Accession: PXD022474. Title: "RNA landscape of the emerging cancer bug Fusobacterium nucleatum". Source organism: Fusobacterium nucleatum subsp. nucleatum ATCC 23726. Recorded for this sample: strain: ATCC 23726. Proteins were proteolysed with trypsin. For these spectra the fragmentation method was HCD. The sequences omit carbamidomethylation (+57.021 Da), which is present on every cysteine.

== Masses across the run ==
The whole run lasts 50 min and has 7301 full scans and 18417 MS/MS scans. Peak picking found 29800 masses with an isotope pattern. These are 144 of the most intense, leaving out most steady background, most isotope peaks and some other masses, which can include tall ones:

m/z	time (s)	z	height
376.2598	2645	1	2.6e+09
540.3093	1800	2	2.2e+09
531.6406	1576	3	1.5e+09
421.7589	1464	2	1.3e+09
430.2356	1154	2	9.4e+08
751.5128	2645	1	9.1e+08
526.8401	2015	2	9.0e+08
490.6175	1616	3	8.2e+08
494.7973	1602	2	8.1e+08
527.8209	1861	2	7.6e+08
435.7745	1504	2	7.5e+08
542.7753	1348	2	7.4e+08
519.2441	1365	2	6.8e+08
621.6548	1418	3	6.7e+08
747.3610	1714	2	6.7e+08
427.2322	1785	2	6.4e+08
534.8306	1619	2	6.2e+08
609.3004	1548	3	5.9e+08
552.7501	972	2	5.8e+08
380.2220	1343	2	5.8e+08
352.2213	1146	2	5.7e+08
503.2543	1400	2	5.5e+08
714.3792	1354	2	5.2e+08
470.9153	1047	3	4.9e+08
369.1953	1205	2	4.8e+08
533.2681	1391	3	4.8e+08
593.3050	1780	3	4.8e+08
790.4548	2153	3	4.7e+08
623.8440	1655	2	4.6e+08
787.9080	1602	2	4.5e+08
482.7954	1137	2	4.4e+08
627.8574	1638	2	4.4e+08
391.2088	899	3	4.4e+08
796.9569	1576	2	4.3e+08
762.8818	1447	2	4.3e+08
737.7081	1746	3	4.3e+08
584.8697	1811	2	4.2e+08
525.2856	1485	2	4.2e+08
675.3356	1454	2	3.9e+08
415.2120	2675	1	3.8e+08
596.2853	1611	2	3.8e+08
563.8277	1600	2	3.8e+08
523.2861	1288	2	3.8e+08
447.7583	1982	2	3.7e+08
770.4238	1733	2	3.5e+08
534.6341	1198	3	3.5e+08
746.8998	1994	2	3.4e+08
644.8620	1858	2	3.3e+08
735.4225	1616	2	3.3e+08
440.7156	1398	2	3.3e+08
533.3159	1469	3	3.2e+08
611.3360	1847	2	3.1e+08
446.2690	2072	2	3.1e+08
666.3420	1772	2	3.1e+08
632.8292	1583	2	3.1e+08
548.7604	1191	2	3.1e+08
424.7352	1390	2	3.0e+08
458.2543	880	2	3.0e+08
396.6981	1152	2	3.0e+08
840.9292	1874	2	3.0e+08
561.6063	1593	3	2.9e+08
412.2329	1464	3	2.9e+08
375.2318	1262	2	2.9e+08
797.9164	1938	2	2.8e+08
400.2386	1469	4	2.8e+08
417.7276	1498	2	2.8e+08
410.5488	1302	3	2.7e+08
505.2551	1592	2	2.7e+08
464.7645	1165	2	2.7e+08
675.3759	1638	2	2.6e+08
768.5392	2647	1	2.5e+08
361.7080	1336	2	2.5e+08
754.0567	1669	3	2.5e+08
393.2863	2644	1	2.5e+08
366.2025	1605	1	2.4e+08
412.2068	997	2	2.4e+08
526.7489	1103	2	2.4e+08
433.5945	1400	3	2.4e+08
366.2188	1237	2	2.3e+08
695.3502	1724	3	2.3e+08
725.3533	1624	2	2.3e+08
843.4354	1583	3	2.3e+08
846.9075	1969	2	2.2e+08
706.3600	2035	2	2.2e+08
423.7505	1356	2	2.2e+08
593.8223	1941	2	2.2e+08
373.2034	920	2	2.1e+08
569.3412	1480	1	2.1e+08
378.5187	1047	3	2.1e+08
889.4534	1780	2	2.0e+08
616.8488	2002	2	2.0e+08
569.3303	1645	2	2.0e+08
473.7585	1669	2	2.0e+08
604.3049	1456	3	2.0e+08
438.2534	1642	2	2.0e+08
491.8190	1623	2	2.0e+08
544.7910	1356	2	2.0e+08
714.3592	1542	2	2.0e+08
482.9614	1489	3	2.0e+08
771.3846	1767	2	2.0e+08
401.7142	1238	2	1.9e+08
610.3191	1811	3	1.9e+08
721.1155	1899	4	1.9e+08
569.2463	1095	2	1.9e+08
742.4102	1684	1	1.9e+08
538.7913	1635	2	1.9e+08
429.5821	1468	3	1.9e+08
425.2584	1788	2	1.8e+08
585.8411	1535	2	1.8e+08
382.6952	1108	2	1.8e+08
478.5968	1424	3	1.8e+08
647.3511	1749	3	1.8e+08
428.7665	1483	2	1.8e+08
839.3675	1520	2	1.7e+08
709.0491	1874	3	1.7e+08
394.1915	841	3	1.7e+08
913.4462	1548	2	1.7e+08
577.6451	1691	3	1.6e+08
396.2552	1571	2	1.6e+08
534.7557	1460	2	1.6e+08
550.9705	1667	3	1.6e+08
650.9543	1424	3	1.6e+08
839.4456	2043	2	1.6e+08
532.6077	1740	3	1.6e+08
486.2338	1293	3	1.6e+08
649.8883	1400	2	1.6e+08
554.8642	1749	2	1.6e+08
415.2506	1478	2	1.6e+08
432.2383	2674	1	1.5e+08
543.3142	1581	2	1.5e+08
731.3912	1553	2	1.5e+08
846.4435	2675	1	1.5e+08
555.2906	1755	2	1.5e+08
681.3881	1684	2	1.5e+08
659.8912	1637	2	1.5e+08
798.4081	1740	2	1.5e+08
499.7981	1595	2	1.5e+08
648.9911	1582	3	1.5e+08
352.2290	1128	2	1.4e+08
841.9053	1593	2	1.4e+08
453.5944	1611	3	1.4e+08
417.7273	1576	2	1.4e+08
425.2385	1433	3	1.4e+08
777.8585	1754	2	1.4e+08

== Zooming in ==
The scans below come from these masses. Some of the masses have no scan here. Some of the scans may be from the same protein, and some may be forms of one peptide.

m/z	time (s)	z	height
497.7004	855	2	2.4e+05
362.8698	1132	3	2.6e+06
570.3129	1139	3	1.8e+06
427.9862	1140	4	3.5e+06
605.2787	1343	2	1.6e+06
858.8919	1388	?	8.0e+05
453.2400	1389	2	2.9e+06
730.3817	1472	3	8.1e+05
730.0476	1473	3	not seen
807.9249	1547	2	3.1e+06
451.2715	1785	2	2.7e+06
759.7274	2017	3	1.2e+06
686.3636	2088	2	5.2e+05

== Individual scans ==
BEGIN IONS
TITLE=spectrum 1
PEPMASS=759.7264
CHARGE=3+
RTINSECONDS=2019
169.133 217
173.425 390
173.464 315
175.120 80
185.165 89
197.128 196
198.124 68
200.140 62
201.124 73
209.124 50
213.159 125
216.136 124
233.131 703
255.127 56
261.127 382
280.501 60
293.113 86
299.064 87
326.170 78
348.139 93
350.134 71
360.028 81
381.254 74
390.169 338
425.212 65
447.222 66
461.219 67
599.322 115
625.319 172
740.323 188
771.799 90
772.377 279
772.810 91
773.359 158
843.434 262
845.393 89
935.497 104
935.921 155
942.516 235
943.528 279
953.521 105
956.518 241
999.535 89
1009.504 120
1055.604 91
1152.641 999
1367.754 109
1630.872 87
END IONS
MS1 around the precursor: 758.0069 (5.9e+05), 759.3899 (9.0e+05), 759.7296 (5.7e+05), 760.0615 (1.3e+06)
Ions assigned:
- 175.120: y1
- 185.165: int(VI-CO)
- 197.128: b2-CH4SO
- 198.124: int(SK-H2O)
- 201.124: int(SI)
- 213.159: int(VI)
- 216.136: int(SK)
- 233.131: a2
- 261.127: b2
- 326.170: b3-CH4SO
- 350.134: int(DFS)
- 390.169: b3
- 425.212: y3
- 625.319: y5
- 843.434: y7
- 935.497: y17-NH3++
- 956.518: y8
- 999.535: y18-H2O++
- 1055.604: y9
- 1152.641: y10
- 1367.754: y12
Best match: M[+15.9949]LETGVDFSKPVIAFSIYSR selected as M+1 (0.99)

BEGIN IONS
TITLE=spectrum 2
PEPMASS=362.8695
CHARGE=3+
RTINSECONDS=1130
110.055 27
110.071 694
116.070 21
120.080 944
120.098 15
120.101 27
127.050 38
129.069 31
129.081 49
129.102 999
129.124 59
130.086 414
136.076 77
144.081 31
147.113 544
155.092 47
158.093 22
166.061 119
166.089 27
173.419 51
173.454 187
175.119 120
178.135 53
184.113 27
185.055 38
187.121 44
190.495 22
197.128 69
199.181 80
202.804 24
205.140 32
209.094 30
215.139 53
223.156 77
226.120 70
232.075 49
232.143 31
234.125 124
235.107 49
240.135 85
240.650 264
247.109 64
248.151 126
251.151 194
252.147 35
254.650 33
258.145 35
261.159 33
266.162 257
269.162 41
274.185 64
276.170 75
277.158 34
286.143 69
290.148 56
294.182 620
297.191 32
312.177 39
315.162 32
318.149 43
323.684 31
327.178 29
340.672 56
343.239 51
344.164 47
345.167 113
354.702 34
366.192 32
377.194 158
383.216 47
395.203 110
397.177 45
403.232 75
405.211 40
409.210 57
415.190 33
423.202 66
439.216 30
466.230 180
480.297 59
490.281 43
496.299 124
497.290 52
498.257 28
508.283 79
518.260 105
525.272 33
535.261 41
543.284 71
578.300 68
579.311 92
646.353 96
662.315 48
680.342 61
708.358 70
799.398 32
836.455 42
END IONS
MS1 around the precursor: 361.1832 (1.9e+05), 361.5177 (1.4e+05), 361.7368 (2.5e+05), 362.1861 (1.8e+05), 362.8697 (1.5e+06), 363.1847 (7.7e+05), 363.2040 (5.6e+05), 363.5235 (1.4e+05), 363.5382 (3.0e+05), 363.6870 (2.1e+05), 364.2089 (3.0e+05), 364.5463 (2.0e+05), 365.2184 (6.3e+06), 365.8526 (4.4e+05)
Ions assigned:
- 110.071: immonium H
- 120.080: immonium F
- 129.102: y1-H2O
- 130.086: y1-NH3
- 147.113: y1
- 223.156: a2
- 240.135: int(KE-H2O)
- 251.151: b2
- 254.650: b4++
- 258.145: int(KE)
- 266.162: int(HK)
- 276.170: y2-H2O
- 277.158: y2-NH3
- 286.143: int(IGD)
- 294.182: y2
- 377.194: int(HKE-H2O)
- 395.203: int(HKE)
- 409.210: y3
- 466.230: y4
- 480.297: a4
- 490.281: b4-H2O
- 508.283: b4
- 579.311: y5
- 708.358: y6
- 836.455: y7
Best match: IHKEIGDFK (0.99)

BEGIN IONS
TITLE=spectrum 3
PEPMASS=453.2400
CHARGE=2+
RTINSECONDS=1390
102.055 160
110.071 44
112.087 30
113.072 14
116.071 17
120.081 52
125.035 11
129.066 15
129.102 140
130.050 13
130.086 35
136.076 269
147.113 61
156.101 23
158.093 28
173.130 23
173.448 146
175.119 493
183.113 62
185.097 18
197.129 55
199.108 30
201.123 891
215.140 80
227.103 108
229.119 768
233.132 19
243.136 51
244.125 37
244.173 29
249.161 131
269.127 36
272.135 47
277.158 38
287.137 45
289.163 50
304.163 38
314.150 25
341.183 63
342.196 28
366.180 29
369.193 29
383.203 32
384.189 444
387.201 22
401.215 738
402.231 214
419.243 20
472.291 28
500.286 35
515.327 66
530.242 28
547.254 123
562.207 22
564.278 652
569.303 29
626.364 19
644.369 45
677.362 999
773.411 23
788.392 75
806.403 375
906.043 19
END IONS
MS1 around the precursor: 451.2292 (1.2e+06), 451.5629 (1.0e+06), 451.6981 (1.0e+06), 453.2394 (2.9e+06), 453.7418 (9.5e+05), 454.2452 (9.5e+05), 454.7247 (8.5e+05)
Ions assigned:
- 102.055: immonium E
- 112.087: immonium R-NH3
- 136.076: immonium Y
- 158.093: y1-NH3
- 175.119: y1
- 199.108: int(PE-CO)
- 201.123: a2
- 215.140: int(EI-CO)
- 227.103: int(PE)
- 229.119: b2
- 243.136: int(EI)
- 287.137: y2-NH3
- 304.163: y2
- 383.203: y3-H2O
- 384.189: y3-NH3
- 401.215: y3
- 547.254: y4-NH3
- 564.278: y4
- 677.362: y5
- 788.392: y6-H2O
- 806.403: y6
Best match: VEIYPER (0.99)
Likely interfering peptide: KGGGSISEEIINR [z=3] - y2 289.163, b5 387.201, b6 500.286, y4 515.327, y5 644.369, y6 773.411

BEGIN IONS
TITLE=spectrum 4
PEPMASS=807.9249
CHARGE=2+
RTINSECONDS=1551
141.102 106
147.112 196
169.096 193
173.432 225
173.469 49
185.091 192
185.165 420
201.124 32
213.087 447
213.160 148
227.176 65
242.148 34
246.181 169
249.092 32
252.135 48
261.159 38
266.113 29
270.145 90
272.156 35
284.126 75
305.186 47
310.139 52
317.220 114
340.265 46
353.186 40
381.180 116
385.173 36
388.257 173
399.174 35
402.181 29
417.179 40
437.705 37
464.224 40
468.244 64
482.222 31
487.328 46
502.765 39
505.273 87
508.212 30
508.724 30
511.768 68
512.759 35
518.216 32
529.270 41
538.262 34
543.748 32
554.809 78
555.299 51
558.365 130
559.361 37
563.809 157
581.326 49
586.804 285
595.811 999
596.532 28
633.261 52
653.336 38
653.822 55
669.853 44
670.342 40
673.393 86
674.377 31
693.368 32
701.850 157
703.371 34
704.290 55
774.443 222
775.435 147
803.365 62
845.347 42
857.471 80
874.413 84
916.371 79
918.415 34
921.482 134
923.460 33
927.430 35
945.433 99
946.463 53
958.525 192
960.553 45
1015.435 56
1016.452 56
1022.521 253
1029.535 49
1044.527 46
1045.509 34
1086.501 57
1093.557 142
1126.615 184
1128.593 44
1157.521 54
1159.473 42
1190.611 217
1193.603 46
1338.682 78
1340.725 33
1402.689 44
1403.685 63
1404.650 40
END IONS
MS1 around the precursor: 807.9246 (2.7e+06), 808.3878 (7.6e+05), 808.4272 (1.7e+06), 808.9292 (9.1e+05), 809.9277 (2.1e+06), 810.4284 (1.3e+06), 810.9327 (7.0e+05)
Ions assigned:
- 141.102: int(PA-CO)
- 147.112: y1
- 169.096: int(PA)
- 185.091: int(PD-CO)
- 185.165: a2
- 213.087: int(PD)
- 213.160: b2
- 242.148: int(AVA)
- 246.181: y2
- 249.092: int(TM[+15.9949])
- 252.135: int(PAT-H2O)
- 270.145: int(PAT)
- 284.126: int(DPA)
- 310.139: int(PDP)
- 317.220: y3
- 381.180: int(PDPA)
- 385.173: int(DPAT)
- 388.257: y4
- 417.179: int(PATM[+15.9949])
- 487.328: y5
- 502.765: y10-H2O++
- 511.768: y10++
- 558.365: y6
- 563.809: y12-CH4SO++
- 586.804: y12-H2O++
- 595.811: y12++
- 633.261: int(PATM[+15.9949]TD)
- 669.853: y14-CH4SO++
- 673.393: y7
- 701.850: y14++
- 774.443: y8
- 857.471: y9-CH4SO
- 921.482: y9
- 958.525: y10-CH4SO
- 1022.521: y10
- 1093.557: y11
- 1126.615: y12-CH4SO
- 1190.611: y12
- 1402.689: y14
- 1403.685: y14 isotope
Best match: IVPDPATM[+15.9949]TDAVAAVK (0.99)

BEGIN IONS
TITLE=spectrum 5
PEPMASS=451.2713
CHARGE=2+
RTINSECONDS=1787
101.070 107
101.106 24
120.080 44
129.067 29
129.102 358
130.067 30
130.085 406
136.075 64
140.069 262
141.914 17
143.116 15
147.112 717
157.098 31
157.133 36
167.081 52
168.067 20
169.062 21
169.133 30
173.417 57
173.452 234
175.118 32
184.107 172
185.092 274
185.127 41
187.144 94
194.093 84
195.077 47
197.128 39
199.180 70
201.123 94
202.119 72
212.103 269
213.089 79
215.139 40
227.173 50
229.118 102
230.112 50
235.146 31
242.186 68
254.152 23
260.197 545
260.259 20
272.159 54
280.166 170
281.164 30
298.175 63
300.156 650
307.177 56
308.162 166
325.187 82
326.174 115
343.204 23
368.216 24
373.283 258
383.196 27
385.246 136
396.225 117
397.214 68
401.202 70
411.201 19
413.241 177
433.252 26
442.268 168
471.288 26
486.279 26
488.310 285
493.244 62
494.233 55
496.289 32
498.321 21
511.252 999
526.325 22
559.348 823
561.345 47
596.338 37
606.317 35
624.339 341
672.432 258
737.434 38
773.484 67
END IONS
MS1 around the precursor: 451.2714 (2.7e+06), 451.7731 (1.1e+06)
Ions assigned:
- 101.070: a1
- 129.102: y1-H2O
- 130.085: y1-NH3
- 147.112: y1
- 187.144: int(TI-CO)
- 197.128: int(TI-H2O)
- 201.123: int(DI-CO)
- 202.119: a2
- 212.103: b2-H2O
- 213.089: b2-NH3
- 215.139: int(TI)
- 229.118: int(DI)
- 230.112: b2
- 242.186: y2-H2O
- 260.197: y2
- 300.156: int(IAD)
- 325.187: b3-H2O
- 326.174: b3-NH3
- 343.204: b3
- 373.283: y3
- 396.225: b4-H2O
- 397.214: b4-NH3
- 401.202: int(TIAD)
- 413.241: int(IADI)
- 442.268: prec-H2O++
- 471.288: y4-NH3
- 488.310: y4
- 511.252: b5-H2O
- 559.348: y5
- 624.339: b6-H2O
- 672.432: y6
- 737.434: b7-H2O
- 773.484: y7
Best match: QTIADILK (0.99)

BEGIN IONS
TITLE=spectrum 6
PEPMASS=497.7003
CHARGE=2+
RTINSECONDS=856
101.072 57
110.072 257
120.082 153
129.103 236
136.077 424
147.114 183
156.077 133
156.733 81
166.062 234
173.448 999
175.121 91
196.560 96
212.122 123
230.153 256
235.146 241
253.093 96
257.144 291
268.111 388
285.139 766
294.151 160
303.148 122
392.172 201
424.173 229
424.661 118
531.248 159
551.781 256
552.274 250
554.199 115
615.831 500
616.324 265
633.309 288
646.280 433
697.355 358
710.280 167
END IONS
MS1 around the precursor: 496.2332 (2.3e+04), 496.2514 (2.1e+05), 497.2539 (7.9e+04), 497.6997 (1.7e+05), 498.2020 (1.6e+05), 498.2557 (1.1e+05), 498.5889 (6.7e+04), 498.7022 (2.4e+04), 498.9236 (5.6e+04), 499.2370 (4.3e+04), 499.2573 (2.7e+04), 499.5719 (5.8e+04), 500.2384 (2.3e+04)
Ions assigned: -
Best match: no confident match

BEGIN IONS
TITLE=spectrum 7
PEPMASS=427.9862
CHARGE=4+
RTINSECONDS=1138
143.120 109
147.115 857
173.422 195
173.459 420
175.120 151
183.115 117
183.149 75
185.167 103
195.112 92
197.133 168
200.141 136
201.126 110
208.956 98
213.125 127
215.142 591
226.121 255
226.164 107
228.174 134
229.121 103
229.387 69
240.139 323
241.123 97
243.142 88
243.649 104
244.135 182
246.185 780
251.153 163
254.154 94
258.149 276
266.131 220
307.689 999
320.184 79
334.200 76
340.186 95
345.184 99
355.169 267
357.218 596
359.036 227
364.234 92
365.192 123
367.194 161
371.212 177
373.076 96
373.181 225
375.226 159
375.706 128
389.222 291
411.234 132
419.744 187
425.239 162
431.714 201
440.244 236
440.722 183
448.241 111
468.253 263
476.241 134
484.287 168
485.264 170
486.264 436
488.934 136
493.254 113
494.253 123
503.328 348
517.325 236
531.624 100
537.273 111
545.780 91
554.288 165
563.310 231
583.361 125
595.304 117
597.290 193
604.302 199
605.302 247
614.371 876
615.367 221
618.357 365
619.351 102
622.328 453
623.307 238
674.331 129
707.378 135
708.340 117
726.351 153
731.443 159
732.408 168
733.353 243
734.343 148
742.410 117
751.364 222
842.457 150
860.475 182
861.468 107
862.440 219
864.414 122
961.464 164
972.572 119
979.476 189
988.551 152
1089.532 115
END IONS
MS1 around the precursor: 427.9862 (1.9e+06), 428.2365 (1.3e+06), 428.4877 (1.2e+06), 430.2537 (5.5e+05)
Ions assigned:
- 147.115: y1
- 228.174: b2
- 243.649: y4-NH3++
- 246.185: y2
- 340.186: b3-NH3
- 357.218: b3
- 375.226: y3
- 425.239: b7++
- 486.264: y8-NH3++
- 503.328: y4
- 563.310: y9++
- 595.304: b10-NH3++
- 618.357: y5
- 731.443: y6
- 860.475: y7
- 988.551: y8
Best match: VKENLHQEIDKEVK (0.99)

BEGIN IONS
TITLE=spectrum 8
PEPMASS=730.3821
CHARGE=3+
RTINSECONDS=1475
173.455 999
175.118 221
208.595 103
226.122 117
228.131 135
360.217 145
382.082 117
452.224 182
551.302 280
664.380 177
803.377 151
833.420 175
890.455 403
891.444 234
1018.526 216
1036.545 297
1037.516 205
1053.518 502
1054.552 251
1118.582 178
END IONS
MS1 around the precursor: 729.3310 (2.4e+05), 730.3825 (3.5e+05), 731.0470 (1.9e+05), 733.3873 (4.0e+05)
Ions assigned:
- 360.217: y3
- 452.224: b4
- 551.302: b5
- 664.380: b6
- 833.420: y7
- 890.455: y8
- 1018.526: b10-H2O
- 1036.545: b10
- 1053.518: y9
- 1118.582: b11-NH3
Best match: SINHVILGDSVYGTEDKNVK selected as M+1 (0.90)

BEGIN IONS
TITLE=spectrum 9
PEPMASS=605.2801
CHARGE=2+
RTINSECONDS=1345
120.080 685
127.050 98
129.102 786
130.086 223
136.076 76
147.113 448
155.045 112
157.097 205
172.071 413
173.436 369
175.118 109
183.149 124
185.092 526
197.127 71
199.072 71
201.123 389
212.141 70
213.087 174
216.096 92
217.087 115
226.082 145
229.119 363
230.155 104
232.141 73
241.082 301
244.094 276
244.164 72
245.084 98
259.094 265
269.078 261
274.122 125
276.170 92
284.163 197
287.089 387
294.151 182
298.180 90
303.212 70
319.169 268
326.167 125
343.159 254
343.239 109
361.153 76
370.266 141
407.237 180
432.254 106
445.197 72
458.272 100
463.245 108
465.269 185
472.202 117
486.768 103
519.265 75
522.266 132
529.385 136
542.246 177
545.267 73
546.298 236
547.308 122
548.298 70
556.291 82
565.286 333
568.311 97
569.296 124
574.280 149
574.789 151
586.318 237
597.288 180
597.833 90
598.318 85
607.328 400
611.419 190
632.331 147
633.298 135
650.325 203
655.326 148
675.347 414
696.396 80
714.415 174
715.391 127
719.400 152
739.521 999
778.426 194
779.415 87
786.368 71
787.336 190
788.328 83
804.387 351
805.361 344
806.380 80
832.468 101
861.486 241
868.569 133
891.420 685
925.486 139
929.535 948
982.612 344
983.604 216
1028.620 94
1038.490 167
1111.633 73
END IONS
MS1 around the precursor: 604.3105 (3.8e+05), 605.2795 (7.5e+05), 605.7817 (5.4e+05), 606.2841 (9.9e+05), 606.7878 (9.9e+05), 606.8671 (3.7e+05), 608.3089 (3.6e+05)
Ions assigned:
- 120.080: immonium F
- 155.045: b2-NH3
- 172.071: b2
- 175.118: y1
- 232.141: y2
- 319.169: y3
- 432.254: y4
- 546.298: y5
- 675.347: y6
- 786.368: y7-H2O
- 804.387: y7
- 891.420: y8
- 1038.490: y9
Best match: GNFSEENLSGR (0.99)
Likely interfering peptide: VENEPIIIRK [z=2] - y1 147.113, b2 229.119, y2 303.212, b3 343.159, b4 472.202, y4 529.385, y6 739.521

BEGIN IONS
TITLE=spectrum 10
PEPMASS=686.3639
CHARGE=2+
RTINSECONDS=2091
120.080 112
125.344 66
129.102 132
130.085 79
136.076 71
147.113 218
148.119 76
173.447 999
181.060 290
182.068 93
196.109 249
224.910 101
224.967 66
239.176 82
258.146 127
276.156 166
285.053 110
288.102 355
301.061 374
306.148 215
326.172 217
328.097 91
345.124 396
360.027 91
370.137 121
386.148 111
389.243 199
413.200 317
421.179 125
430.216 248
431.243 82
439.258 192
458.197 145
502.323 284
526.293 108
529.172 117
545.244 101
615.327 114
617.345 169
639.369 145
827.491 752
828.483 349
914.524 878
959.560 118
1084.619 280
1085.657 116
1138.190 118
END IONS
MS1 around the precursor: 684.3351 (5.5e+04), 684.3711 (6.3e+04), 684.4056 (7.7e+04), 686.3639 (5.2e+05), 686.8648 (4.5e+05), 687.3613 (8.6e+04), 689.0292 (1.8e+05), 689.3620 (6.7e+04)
Ions assigned:
- 129.102: y1-H2O
- 130.085: y1-NH3
- 147.113: y1
- 258.146: y2-H2O
- 276.156: y2
- 288.102: b2
- 326.172: int(PID)
- 328.097: b3-NH3
- 345.124: b3
- 389.243: y3
- 439.258: int(PIDI)
- 502.323: y4
- 545.244: b5
- 617.345: y5
- 827.491: y7
- 914.524: y8
- 1084.619: y10
Best match: [+26.0157]-NM[+15.9949]GISPIDILEK (0.90)

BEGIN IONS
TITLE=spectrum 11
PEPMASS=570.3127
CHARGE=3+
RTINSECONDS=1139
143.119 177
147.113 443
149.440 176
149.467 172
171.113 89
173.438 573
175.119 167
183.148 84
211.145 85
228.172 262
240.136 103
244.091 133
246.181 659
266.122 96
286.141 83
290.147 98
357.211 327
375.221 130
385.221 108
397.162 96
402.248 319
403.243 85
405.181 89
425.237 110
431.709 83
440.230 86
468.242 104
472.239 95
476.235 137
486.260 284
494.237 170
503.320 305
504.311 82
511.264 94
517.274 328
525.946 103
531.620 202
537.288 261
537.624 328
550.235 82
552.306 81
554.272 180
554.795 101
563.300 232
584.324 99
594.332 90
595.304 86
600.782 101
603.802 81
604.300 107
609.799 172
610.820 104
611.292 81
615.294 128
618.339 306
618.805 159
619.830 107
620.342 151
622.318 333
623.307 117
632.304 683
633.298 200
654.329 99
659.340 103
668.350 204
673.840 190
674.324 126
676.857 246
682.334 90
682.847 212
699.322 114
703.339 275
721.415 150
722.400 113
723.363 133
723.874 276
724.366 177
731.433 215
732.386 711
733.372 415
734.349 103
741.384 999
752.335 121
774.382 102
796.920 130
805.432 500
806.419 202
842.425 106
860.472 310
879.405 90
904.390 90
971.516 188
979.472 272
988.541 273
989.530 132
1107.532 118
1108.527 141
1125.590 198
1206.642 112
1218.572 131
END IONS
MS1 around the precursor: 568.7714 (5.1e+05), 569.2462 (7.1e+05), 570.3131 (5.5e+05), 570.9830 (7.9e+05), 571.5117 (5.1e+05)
The same neutral mass as scan 7, in a different charge state and at about the same time. Shared peaks include that scan's y1, y2, y3, y4, y6, y7, y8 and y9++.
Ions assigned:
- 147.113: y1
- 211.145: b2-NH3
- 228.172: b2
- 244.091: int(EN)
- 246.181: y2
- 357.211: b3
- 375.221: y3
- 425.237: b7++
- 472.239: int(DKEV)
- 486.260: y8-NH3++
- 494.237: int(ENLH)
- 503.320: y4
- 537.288: b9-H2O++
- 554.795: y9-NH3++
- 563.300: y9++
- 595.304: b10-NH3++
- 603.802: b10++
- 604.300: b10++ isotope
- 618.339: y5
- 619.830: y10++
- 659.340: b11-NH3++
- 668.350: y11-NH3++
- 676.857: y11++
- 723.363: b12-H2O++
- 723.874: b12-NH3++
- 731.433: y6
- 732.386: b12++
- 741.384: y12++
- 796.920: y13-NH3++
- 805.432: y13++
- 860.472: y7
- 971.516: y8-NH3
- 988.541: y8
- 1125.590: y9
Best match: VKENLHQEIDKEVK (0.99)

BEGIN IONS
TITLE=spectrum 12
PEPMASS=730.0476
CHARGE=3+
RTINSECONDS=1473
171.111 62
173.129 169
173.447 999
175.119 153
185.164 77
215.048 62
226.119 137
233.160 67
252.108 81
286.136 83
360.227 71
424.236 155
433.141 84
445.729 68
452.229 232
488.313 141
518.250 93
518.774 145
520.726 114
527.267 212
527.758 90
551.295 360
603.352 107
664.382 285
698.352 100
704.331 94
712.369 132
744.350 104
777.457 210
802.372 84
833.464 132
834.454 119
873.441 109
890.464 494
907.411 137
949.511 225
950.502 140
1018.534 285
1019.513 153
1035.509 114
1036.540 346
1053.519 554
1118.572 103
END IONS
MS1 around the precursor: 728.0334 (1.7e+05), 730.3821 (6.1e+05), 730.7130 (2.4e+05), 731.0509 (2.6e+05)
Ions assigned:
- 173.129: a2
- 252.108: int(NH)
- 360.227: y3
- 445.729: y8++
- 452.229: b4
- 488.313: y4
- 518.250: y9-H2O++
- 518.774: b10++
- 527.267: y9++
- 551.295: b5
- 603.352: y5
- 664.382: b6
- 777.457: b7
- 873.441: y8-NH3
- 890.464: y8
- 949.511: b9
- 1018.534: b10-H2O
- 1019.513: b10-NH3
- 1035.509: y9-H2O
- 1036.540: b10
- 1053.519: y9
- 1118.572: b11-NH3
Best match: SINHVILGDSVYGTEDKNVK (0.99)

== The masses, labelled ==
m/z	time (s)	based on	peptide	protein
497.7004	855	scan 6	unknown	-
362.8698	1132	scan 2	IHKEIGDFK	Heptosyltransferase (D5RA34)
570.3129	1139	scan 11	VKENLHQEIDKEVK	rnfB
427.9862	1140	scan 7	VKENLHQEIDKEVK	rnfB
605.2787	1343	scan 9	GNFSEENLSGR	Pseudouridine synthase (D5RB23)
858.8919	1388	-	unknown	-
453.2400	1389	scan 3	VEIYPER	nifS
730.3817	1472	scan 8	SINHVILGDSVYGTEDKNVK selected as M+1	Pseudouridine synthase (D5RB23)
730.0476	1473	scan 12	SINHVILGDSVYGTEDKNVK	Pseudouridine synthase (D5RB23)
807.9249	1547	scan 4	IVPDPATM[+15.9949]TDAVAAVK	rnfB
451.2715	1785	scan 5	QTIADILK	nifS
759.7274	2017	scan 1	M[+15.9949]LETGVDFSKPVIAFSIYSR selected as M+1	Heptosyltransferase (D5RA34)
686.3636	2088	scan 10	[+26.0157]-NM[+15.9949]GISPIDILEK	Heptosyltransferase (D5RA34)

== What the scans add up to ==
- Scans 1, 2 and 10: 3 peptides of Heptosyltransferase (HMPREF0397_0069, D5RA34). These scans cover residues 177-196, 237-245 and 308-319 of its 358 residues.
- Scans 3 and 5: 2 peptides of Cysteine desulfurase (nifS, D5RE20). These scans cover residues 51-58 and 183-189 of its 397 residues.
- Scans 4, 7 and 11: 2 peptides of Ion-translocating oxidoreductase complex subunit B (rnfB, D5RF75). These scans cover residues 250-265 and 372-385 of its 385 residues.
- Scans 8, 9 and 12: 2 peptides of Pseudouridine synthase (HMPREF0397_0408, D5RB23). These scans cover residues 186-196 and 255-274 of its 319 residues.